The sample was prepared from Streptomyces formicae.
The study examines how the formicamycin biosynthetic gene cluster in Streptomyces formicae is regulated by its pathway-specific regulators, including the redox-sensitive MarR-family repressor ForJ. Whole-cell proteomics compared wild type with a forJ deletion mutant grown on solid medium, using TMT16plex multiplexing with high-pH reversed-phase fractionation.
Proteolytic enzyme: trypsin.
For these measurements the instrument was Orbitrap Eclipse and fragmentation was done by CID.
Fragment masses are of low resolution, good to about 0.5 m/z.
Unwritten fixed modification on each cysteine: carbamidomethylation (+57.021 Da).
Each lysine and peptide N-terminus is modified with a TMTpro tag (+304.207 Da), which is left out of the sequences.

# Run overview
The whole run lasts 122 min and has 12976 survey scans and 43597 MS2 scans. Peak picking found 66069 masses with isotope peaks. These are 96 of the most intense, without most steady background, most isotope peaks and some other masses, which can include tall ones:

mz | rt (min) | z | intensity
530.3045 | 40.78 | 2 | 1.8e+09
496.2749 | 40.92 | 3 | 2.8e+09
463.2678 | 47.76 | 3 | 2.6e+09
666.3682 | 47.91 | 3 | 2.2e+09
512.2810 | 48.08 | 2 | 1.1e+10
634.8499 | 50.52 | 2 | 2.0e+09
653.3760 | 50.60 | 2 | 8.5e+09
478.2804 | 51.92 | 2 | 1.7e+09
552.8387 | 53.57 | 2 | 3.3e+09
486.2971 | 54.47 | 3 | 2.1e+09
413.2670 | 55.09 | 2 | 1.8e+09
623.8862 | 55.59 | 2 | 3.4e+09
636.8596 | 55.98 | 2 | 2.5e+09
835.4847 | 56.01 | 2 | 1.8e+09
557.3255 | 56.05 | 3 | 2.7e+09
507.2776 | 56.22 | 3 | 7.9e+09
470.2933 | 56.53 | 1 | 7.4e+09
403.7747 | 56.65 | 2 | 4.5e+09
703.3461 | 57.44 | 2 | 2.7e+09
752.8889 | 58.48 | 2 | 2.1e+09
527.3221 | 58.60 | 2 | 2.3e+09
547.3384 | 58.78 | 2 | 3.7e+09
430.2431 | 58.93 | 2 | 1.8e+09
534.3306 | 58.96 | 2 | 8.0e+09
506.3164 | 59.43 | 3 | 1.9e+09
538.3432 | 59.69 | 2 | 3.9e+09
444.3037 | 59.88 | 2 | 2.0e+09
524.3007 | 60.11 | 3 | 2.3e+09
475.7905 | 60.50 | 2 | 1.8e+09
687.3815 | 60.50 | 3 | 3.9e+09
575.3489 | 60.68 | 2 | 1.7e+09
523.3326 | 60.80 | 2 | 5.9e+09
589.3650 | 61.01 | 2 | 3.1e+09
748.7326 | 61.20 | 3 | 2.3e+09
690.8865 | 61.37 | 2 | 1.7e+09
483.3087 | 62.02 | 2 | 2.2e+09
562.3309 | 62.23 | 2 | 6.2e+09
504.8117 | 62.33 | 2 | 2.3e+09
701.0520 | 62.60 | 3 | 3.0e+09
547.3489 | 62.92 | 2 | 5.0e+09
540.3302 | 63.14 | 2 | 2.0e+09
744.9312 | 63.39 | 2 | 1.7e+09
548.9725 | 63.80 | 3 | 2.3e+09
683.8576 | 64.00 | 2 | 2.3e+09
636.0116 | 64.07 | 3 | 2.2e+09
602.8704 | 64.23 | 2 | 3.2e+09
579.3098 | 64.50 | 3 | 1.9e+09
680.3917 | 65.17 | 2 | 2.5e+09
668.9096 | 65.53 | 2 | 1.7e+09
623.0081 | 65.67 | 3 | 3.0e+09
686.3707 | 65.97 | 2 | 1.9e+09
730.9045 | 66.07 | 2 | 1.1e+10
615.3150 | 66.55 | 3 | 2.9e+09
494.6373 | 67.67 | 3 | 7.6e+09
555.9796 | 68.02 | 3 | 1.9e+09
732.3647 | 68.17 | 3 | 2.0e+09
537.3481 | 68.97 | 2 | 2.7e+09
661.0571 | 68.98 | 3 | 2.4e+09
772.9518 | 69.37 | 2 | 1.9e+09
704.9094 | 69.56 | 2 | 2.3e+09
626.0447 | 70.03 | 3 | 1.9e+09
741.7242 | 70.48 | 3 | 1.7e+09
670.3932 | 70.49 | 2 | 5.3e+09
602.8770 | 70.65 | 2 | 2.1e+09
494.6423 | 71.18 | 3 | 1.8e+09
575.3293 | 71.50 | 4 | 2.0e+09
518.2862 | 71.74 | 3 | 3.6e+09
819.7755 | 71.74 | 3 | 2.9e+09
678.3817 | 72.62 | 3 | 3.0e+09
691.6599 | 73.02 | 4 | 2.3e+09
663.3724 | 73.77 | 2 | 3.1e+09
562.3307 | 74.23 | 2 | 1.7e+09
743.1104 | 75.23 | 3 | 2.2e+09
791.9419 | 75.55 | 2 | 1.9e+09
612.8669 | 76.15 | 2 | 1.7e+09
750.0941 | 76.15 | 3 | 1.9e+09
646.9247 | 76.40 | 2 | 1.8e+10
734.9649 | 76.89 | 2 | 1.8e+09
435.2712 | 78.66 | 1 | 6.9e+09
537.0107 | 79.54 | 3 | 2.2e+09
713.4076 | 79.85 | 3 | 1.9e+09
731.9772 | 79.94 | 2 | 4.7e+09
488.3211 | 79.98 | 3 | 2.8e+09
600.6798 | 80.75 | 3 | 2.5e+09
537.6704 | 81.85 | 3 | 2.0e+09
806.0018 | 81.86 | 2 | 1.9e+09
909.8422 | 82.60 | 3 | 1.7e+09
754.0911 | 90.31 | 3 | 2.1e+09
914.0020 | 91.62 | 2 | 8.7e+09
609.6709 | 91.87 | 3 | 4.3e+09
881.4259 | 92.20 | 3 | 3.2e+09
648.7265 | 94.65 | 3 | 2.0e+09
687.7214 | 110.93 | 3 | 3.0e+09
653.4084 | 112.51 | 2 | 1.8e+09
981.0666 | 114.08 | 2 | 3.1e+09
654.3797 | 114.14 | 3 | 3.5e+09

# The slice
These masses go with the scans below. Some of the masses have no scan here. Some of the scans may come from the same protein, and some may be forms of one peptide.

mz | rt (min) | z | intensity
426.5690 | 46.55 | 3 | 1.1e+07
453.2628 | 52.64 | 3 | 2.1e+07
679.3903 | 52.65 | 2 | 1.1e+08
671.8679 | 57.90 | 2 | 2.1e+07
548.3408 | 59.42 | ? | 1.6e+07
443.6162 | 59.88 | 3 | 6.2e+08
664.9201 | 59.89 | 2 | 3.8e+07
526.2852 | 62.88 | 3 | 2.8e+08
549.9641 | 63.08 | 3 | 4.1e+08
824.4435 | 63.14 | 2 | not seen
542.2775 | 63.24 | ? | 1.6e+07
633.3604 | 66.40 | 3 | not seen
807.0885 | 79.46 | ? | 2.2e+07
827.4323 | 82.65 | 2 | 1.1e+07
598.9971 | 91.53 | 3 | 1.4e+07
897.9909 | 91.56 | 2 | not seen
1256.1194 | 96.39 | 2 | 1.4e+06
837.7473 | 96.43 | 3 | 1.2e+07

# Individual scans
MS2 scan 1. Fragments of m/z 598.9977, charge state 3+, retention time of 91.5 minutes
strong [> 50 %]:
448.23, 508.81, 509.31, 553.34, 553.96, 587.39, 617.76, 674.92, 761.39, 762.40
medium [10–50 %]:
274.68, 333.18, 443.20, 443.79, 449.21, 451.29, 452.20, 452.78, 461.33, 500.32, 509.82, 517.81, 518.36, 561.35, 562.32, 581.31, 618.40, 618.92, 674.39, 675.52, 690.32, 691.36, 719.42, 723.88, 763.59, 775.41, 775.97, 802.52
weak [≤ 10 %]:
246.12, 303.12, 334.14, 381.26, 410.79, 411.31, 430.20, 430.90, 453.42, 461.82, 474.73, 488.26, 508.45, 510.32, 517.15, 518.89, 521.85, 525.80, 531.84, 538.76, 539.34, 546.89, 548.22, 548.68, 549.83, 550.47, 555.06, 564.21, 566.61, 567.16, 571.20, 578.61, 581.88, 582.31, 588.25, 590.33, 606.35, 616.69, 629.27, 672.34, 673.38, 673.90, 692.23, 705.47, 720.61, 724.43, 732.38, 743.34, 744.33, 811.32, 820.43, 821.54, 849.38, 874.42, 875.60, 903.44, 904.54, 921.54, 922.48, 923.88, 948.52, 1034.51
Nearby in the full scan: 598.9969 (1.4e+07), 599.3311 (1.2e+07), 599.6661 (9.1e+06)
Sequence: DSVITTLAELDSAR [99%]
Ions assigned: y2 = 246.12, y3 = 333.18, y7(2+) = 381.26, y4-H2O = 430.20, y4 = 448.23, y4 13C = 449.21, b6(2+) = 461.33, y9(2+) = 488.26, b7-H2O(2+) = 508.81, b7(2+) = 517.81, y10(2+) = 538.76, b8(2+) = 553.34, y5 = 561.35, y5 13C = 562.32, b3 = 606.35, b9(2+) = 617.76, y6-H2O = 672.34, b10(2+) = 674.39, y6 = 690.32, b4 = 719.42, b4 13C = 720.61, y7 = 761.39, b12(2+) = 775.41, b5 = 820.43, y8 = 874.42, y8 13C = 875.60, b6 = 921.54, b6 13C = 922.48

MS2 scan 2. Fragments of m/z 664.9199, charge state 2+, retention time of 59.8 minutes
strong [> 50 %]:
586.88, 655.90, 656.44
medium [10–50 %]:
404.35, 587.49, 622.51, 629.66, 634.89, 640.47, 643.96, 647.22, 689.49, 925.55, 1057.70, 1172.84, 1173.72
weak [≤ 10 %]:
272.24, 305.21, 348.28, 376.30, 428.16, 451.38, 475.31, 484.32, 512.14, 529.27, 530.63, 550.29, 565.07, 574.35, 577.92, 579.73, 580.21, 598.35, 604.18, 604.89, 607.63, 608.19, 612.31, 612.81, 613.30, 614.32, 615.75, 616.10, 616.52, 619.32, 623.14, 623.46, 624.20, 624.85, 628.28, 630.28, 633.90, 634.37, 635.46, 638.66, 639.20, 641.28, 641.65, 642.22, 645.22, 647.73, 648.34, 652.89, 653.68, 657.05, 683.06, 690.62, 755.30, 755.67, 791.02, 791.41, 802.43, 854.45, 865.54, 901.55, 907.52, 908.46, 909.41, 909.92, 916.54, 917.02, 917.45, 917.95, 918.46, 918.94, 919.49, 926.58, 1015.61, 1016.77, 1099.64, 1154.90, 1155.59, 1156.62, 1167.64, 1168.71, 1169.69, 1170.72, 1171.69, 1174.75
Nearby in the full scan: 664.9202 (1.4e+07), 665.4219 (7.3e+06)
Sequence: VAVDIVRPR [99%]
Ions assigned: y2 = 272.24, a1 = 376.30, b1 = 404.35, b2 = 475.31, b3 = 574.35, y5 = 640.47, y5 13C = 641.28, p-H2O(2+) = 655.90, b4 = 689.49, b4 13C = 690.62, b6 = 901.55, y8 = 925.55, y8 13C = 926.58, b7 = 1057.70

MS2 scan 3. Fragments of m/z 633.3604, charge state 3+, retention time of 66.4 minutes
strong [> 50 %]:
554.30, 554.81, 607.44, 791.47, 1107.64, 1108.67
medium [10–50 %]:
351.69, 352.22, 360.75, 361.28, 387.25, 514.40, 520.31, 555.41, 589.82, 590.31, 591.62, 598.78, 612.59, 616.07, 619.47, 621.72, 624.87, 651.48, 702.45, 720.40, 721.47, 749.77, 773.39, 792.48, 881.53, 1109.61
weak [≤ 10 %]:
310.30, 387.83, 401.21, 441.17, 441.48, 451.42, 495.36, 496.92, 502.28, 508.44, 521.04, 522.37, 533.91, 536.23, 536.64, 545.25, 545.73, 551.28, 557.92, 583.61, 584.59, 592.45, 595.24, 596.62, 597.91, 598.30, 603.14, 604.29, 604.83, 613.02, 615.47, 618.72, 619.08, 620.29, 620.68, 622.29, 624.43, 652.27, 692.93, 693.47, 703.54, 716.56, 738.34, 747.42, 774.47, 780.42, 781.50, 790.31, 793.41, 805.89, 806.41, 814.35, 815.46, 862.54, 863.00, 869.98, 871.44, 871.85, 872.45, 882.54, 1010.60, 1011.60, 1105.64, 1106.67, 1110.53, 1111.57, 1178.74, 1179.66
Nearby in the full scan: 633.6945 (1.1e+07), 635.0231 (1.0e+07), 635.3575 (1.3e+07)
Sequence: GTGVTAPETEHLLLR [99%]
Ions assigned: y3 = 401.21, y7(2+) = 441.48, b3-H2O = 502.28, y4 = 514.40, b3 = 520.31, y9(2+) = 554.30, y10(2+) = 590.31, b10-H2O(2+) = 615.47, b4 = 619.47, b4 13C = 620.29, y5 = 651.48, b11(2+) = 692.93, b5-H2O = 702.45, b5-H2O 13C = 703.54, b5 = 720.40, b5 13C = 721.47, b6-H2O = 773.39, b6-H2O 13C = 774.47, y6 = 780.42, b6 = 791.47, b6 13C = 792.48, b13(2+) = 806.41, b14(2+) = 862.54, y7 = 881.53, y8 = 1010.60, y8 13C = 1011.60, y9 = 1107.64, y10 = 1178.74

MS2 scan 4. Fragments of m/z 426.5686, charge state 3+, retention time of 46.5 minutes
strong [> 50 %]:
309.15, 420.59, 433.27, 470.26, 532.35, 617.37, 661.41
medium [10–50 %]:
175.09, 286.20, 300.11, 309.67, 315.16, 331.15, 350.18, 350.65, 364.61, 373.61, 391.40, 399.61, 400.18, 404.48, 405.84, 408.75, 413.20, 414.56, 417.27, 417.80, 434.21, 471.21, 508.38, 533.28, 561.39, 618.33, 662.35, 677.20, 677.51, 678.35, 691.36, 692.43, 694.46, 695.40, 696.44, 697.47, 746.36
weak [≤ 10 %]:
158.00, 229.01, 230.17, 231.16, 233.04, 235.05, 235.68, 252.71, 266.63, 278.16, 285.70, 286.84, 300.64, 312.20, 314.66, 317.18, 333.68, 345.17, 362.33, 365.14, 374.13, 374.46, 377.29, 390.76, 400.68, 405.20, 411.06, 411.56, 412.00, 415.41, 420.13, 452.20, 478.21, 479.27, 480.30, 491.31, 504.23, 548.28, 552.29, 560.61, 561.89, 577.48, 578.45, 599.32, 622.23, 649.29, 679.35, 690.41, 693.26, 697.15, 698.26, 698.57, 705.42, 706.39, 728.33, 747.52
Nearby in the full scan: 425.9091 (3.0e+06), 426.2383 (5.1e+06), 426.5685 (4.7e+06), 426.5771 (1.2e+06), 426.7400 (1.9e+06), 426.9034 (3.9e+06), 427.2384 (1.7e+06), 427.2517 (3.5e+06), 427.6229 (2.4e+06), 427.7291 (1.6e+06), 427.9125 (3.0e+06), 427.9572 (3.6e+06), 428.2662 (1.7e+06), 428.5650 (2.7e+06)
Sequence: GAVEFGTHR [99%]
Ions assigned: y1 = 175.09, y4(2+) = 235.68, y5(2+) = 309.15, y2 = 312.20, b4(2+) = 331.15, b1 = 362.33, y6(2+) = 373.61, b5(2+) or a2 = 405.20, y3 = 413.20, p-H2O(3+) = 420.59, b2 or b6(2+) = 433.27, y4 = 470.26, y4 13C = 471.21, b3 = 532.35, b3 13C = 533.28, b8(2+) = 552.29, y5 = 617.37, y5 13C = 618.33, b4 = 661.41, b4 13C = 662.35, y6 = 746.36, y6 13C = 747.52

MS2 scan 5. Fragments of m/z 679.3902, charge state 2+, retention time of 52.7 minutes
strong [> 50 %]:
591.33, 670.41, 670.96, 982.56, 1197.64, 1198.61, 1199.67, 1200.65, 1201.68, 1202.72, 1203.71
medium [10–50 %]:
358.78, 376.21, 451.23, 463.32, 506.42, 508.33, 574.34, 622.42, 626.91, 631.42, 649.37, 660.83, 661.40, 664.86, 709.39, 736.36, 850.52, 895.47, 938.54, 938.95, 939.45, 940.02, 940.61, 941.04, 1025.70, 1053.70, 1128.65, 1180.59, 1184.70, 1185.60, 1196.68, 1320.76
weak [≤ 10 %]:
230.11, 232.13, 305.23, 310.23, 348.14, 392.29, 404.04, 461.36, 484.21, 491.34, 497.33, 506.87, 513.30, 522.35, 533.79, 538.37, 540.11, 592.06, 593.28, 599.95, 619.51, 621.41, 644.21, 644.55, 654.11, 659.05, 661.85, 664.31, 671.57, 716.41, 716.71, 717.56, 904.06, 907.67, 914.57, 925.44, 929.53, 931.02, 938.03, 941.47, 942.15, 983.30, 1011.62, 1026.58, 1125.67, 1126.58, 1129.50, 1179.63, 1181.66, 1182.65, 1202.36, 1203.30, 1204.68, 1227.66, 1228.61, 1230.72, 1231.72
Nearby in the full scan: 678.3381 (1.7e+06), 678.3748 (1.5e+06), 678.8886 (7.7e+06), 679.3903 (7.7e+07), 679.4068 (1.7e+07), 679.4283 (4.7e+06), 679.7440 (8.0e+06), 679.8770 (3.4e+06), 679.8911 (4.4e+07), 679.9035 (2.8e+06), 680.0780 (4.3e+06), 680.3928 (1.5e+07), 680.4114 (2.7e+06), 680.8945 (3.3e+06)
Sequence: ASWSNGK [99%]
Ions assigned: a1 = 348.14, b1 = 376.21, y1 = 451.23, b2 = 463.32, y2-NH3 = 491.34, y2 = 508.33, a3 = 621.41, y3 = 622.42, b3-H2O = 631.42, b3 = 649.37, p-H2O(2+) = 670.41, y4 = 709.39, b4 = 736.36, b5 = 850.52, y5 = 895.47, y6 = 982.56

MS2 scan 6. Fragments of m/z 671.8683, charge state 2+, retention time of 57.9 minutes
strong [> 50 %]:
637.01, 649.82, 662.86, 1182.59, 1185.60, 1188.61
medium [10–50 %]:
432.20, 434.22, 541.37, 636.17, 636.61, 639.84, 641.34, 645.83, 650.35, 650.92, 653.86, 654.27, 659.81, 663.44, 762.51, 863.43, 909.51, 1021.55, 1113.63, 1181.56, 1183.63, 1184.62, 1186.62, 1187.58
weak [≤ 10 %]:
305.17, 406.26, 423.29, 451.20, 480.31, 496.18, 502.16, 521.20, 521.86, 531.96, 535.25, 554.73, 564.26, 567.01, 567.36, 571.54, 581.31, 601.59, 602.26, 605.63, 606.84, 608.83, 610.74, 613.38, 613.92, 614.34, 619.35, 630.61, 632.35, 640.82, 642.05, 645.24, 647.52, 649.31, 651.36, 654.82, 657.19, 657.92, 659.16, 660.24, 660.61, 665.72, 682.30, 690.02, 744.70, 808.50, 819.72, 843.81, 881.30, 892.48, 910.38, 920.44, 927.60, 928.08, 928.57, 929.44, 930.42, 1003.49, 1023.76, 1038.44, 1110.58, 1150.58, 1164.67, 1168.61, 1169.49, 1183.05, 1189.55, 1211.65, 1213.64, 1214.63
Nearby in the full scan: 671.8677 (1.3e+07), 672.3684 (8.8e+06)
Sequence: ETNLTGTFR [99%]
Ions assigned: y2-NH3 = 305.17, y3 = 423.29, b1 = 434.22, y4 = 480.31, b2 = 535.25, y5-NH3 = 564.26, y5 = 581.31, b3-NH3 = 632.35, b3 = 649.31, p-H2O(2+) = 662.86, b4 = 762.51, y7 = 808.50, b5 = 863.43, y8 = 909.51, y8 13C = 910.38, b6 = 920.44, b7-H2O = 1003.49, b7 = 1021.55, b8-H2O = 1150.58, b8 = 1168.61, b8 13C = 1169.49

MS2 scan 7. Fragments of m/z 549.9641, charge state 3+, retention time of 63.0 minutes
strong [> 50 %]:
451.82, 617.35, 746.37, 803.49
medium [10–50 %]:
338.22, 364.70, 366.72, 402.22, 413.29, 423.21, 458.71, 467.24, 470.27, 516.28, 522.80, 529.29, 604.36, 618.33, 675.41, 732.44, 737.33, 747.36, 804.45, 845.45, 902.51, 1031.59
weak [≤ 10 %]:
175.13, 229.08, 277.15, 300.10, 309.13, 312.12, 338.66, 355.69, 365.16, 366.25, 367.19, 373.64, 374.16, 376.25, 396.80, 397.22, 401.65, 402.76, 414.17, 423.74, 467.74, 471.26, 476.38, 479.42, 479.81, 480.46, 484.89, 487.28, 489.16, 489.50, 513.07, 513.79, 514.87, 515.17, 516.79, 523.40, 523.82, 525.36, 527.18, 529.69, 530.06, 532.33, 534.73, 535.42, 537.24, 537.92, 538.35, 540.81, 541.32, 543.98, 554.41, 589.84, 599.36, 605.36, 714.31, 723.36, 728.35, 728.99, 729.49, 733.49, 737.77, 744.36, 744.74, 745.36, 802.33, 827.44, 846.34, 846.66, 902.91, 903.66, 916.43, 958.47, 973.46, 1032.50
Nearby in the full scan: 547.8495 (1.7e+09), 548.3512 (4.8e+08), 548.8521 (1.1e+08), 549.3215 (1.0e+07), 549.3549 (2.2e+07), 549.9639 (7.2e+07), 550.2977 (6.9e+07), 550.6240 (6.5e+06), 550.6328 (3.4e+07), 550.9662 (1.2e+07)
Relative to scan 4, this peptide measures about 370.19 Da heavier. The peaks in common include scan 4's y1, y2, y3, y4, y5 and y6. Moved by the same mass, divided by the ion's charge: scan 4's b1 to 732.44 (b5 here), b3 to 902.51 (b7 here), b4 to 1031.59 (b8 here), b4(2+) to 516.28 (b8(2+) here), b8(2+) to 737.33 (b12(2+) here).
Sequence: ALDAGAVEFGTHR [99%]
Ions assigned: y1 = 175.13, y2 = 312.12, b4(2+) = 338.22, y6-H2O(2+) = 364.70, b5(2+) = 366.72, b1 = 376.25, b6(2+) = 402.22, y3 = 413.29, y3 13C = 414.17, y7(2+) = 423.21, b7(2+) = 451.82, y8(2+) = 458.71, y4 = 470.27, y9(2+) = 487.28, b2 = 489.50, b8(2+) = 516.28, y10(2+) = 522.80, p-H2O(3+) = 543.98, b9(2+) = 589.84, y5-H2O = 599.36, b3 = 604.36, b3 13C = 605.36, y5 = 617.35, b4 = 675.41, b5 = 732.44, b5 13C = 733.49, b12(2+) = 737.33, y6 = 746.37, y6 13C = 747.36, b6 = 803.49, b6 13C = 804.45, y7 = 845.45, y7 13C = 846.34, b7 = 902.51, y8 = 916.43, y9 = 973.46, b8 = 1031.59, b8 13C = 1032.50

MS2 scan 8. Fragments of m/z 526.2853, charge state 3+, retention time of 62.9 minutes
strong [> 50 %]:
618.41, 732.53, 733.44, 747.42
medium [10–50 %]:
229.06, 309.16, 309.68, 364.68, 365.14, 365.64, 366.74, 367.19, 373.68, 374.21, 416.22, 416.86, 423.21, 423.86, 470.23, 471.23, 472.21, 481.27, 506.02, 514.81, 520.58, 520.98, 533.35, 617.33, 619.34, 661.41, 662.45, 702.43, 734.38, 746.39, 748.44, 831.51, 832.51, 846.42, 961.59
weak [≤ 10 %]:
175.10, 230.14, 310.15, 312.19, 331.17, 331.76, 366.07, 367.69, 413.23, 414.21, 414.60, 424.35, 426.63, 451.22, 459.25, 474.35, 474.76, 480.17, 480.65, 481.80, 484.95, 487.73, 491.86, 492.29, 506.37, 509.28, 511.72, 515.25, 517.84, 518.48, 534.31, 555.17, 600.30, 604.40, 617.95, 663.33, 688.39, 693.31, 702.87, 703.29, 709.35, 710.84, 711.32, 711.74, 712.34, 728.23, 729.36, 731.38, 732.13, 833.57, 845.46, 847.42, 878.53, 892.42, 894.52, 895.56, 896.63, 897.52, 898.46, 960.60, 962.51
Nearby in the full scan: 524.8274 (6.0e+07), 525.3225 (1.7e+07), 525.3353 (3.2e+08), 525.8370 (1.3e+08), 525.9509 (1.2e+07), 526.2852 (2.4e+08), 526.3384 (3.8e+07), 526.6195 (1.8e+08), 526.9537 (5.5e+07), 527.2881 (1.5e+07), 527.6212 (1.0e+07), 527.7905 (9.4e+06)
Compared with scan 7, this peptide measures about 71.04 Da lighter. Recurring here: scan 7's y1, y2, y3, y4, y5, y6, y7 and y7(2+). Shifted by that mass: scan 7's b3 to 533.35 (b2 here), b4 to 604.40 (b3 here), b5 to 661.41 (b4 here), b6 to 732.53 (b5 here), b7 to 831.51 (b6 here).
Sequence: LDAGAVEFGTHR [99%]
Ions assigned: y1 = 175.10, y5(2+) = 309.16, y2 = 312.19, y6(2+) = 373.68, y3 = 413.23, b6(2+) = 416.22, y7(2+) = 423.21, y4 = 470.23, b7(2+) = 481.27, p-H2O(3+) = 520.58, b2 = 533.35, b2 13C = 534.31, y5-NH3 = 600.30, b3 = 604.40, y5 = 617.33, b4 = 661.41, y6-NH3 = 729.36, b5 = 732.53, y6 = 746.39, b6 = 831.51, y7 = 845.46, b7 = 960.60

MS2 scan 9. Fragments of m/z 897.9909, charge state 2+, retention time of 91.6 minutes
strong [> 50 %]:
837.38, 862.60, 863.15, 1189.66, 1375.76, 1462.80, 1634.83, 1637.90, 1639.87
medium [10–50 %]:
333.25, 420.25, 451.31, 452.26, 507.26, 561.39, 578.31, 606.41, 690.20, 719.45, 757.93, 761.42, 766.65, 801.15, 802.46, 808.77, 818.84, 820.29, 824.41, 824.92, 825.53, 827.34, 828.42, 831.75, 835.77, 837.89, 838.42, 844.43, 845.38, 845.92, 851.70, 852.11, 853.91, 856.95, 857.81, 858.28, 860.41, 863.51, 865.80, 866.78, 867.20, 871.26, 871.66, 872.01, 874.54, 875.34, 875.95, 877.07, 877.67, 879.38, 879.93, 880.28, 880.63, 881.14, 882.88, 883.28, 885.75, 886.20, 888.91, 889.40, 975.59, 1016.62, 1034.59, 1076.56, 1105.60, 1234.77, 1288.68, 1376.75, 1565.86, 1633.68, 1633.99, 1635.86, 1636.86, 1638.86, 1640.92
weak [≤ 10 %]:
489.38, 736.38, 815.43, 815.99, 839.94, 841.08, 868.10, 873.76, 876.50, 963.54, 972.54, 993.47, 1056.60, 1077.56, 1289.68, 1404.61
The same neutral mass as scan 1, at another charge and at about the same time. Recurring here: scan 1's b3, b4, y3, y5, y7 and y8.
Sequence: DSVITTLAELDSAR [99%]
Ions assigned: y3 = 333.25, b1 = 420.25, b2 = 507.26, y5 = 561.39, a3 = 578.31, b3 = 606.41, b4 = 719.45, y7 = 761.42, b5-H2O = 802.46, y8 = 874.54, p-H2O(2+) = 888.91, y9 = 975.59, b7-H2O = 1016.62, b7 = 1034.59, y10 = 1076.56, y10 13C = 1077.56, b8 = 1105.60, y11 = 1189.66, b9 = 1234.77, y12 = 1288.68, y12 13C = 1289.68, y13 = 1375.76, y13 13C = 1376.75, b11 = 1462.80

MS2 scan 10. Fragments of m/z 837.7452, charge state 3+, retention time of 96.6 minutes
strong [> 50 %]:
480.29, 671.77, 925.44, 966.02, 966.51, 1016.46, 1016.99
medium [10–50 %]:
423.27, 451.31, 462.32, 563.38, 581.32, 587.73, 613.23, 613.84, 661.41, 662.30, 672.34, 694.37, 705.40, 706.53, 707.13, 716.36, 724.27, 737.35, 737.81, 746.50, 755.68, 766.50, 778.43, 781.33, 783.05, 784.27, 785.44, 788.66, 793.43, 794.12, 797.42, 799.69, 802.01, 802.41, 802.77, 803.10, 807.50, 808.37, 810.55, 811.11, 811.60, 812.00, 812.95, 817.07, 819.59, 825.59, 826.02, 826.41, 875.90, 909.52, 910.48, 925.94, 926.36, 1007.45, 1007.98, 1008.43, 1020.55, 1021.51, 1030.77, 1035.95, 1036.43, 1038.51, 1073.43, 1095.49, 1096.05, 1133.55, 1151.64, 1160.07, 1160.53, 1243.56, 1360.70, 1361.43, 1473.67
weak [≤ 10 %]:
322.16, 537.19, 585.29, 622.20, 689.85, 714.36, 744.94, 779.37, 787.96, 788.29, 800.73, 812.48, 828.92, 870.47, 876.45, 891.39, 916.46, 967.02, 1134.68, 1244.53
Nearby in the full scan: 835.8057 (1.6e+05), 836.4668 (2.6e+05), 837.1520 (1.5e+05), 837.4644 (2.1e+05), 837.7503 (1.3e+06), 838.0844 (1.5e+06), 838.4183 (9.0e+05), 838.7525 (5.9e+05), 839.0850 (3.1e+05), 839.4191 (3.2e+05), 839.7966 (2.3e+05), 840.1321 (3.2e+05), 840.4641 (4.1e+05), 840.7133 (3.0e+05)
Relative to scan 6, this peptide measures about 1168.49 Da heavier. The peaks in common include scan 6's y3, y4, y5, y7 and y8.
Sequence: M[Oxidation]TEEDFTSVLETNLTGTFR [99%]
Ions assigned: y2 = 322.16, y3 = 423.27, y4 = 480.29, y5 = 581.32, b9-H2O(2+) = 671.77, y6 = 694.37, b10(2+) = 737.35, y14(2+) or b4-H2O = 793.43, b11(2+) = 802.01, y7 = 808.37, y8 = 909.52, y8 13C = 910.48, b14(2+) = 966.02, b15(2+) = 1016.46, y9-NH3 or y18-H2O(2+) = 1021.51, y18(2+) = 1030.77, y9 = 1038.51, b6 = 1073.43, b17(2+) = 1095.49, y10 = 1151.64, b8-H2O = 1243.56, b8-H2O 13C = 1244.53, b9 = 1360.70, b10 = 1473.67

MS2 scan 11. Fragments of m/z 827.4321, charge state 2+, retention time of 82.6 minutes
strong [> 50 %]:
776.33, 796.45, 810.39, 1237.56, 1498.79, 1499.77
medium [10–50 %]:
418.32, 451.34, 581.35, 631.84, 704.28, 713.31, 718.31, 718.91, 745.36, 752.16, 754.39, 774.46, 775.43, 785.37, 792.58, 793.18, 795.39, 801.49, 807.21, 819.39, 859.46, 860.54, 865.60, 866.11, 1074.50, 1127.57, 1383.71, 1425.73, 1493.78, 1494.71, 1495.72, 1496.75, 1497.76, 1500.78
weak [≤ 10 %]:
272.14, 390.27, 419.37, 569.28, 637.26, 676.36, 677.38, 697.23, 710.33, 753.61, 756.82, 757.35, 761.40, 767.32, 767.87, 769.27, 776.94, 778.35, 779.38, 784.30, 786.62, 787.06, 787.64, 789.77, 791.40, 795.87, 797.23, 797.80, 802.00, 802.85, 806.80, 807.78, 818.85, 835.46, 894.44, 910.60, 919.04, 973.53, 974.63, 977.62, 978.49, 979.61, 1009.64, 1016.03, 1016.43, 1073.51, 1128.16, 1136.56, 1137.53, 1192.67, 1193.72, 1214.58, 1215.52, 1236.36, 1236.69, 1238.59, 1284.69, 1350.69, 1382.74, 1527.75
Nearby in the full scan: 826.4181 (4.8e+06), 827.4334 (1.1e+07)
Sequence: LYYDNYFVPR [80%]
Ions assigned: y2 = 272.14, a1 = 390.27, b1 = 418.32, b1 13C = 419.37, b2 = 581.35, y6-NH3 = 778.35, y6 = 795.39, b4 = 859.46, y7 = 910.60, b5 = 973.53, b5 13C = 974.63, y8 = 1073.51, b6 = 1136.56, y9 = 1236.69, b8 = 1382.74

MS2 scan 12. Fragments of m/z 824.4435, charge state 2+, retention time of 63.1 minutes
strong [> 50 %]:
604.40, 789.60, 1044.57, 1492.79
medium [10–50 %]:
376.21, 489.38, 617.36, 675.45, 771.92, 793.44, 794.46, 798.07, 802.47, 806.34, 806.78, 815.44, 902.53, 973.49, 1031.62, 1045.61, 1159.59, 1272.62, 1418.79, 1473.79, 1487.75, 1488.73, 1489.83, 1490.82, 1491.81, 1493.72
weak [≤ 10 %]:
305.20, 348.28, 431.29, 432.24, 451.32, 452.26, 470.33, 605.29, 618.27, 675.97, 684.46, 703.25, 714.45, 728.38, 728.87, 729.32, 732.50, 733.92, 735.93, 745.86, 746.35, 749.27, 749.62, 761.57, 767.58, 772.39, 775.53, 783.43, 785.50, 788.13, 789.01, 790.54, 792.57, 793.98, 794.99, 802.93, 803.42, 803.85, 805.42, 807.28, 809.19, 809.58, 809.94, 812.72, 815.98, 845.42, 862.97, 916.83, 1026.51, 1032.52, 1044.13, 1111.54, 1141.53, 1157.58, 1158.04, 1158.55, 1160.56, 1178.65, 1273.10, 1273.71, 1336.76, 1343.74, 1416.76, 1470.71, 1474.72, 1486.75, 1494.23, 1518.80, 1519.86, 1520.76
Same neutral mass as scan 7, at another charge and at about the same time. Recurring here: scan 7's b5, b7, b8, y4, y5, y6, y7 and y9.
Sequence: ALDAGAVEFGTHR [99%]
Ions assigned: a1 = 348.28, b1 = 376.21, y4-H2O = 452.26, y4 = 470.33, b2 = 489.38, b3 = 604.40, b3 13C = 605.29, y5 = 617.36, y5 13C = 618.27, b4 = 675.45, b5-H2O = 714.45, y6-H2O = 728.38, y6-NH3 = 729.32, b5 = 732.50, y6 = 746.35, a6 = 775.53, b6-H2O = 785.50, p-H2O(2+) = 815.44, y7 = 845.42, b7 = 902.53, y9 = 973.49, y10-H2O = 1026.51, b8 = 1031.62, b8 13C = 1032.52, y10 = 1044.57, y10 13C = 1045.61, y11-H2O = 1141.53, y11 = 1159.59, y11 13C = 1160.56, b9 = 1178.65, y12 = 1272.62, b11 = 1336.76, b12 = 1473.79, b12 13C = 1474.72

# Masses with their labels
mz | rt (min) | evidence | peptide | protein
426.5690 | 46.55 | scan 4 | GAVEFGTHR | rpmA
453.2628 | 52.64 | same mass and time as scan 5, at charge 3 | ASWSNGK | Xaa-Pro dipeptidyl-peptidase C-terminal domain-containing protein (A0A291QKT7)
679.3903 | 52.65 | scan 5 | ASWSNGK | Xaa-Pro dipeptidyl-peptidase C-terminal domain-containing protein (A0A291QKT7)
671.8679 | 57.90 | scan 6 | ETNLTGTFR | 3-oxoacyl-[acyl-carrier-protein] reductase (A0A291Q5D0)
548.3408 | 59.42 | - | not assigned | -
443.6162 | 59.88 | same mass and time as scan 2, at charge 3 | VAVDIVRPR | Xaa-Pro dipeptidyl-peptidase C-terminal domain-containing protein (A0A291QKT7)
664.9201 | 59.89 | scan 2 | VAVDIVRPR | Xaa-Pro dipeptidyl-peptidase C-terminal domain-containing protein (A0A291QKT7)
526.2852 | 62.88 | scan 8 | LDAGAVEFGTHR | rpmA
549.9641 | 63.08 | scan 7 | ALDAGAVEFGTHR | rpmA
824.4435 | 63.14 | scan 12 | ALDAGAVEFGTHR | rpmA
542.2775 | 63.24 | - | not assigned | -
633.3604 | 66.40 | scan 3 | GTGVTAPETEHLLLR | NACHT domain-containing protein (A0A291Q4E5)
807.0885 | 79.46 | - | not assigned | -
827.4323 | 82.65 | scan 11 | LYYDNYFVPR (uncertain) | Xaa-Pro dipeptidyl-peptidase C-terminal domain-containing protein (A0A291QKT7), if the peptide is right
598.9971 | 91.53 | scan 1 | DSVITTLAELDSAR | NACHT domain-containing protein (A0A291Q4E5)
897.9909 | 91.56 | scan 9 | DSVITTLAELDSAR | NACHT domain-containing protein (A0A291Q4E5)
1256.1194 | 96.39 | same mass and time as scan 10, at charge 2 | M[Oxidation]TEEDFTSVLETNLTGTFR | 3-oxoacyl-[acyl-carrier-protein] reductase (A0A291Q5D0)
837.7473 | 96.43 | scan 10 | M[Oxidation]TEEDFTSVLETNLTGTFR | 3-oxoacyl-[acyl-carrier-protein] reductase (A0A291Q5D0)

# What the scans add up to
- Scans 1, 3 and 9: 2 peptides of NACHT domain-containing protein (KY5_1573, A0A291Q4E5). These scans cover residues 32-46 and 524-537 of its 1107 residues.
- Scans 2 and 5: 2 peptides of Xaa-Pro dipeptidyl-peptidase C-terminal domain-containing protein (KY5_7108, A0A291QKT7). These scans cover residues 84-92 and 200-206 of its 667 residues. Scan 11 may belong here too.
- Scans 4, 7, 8 and 12: 3 peptides of Large ribosomal subunit protein bL27 (rpmA, A0A291Q7G5). These scans cover residues 61-73 of its 85 residues.
- Scans 6 and 10: 2 peptides of 3-oxoacyl-[acyl-carrier-protein] reductase (KY5_1720c, A0A291Q5D0). These scans cover residues 92-110 of its 239 residues.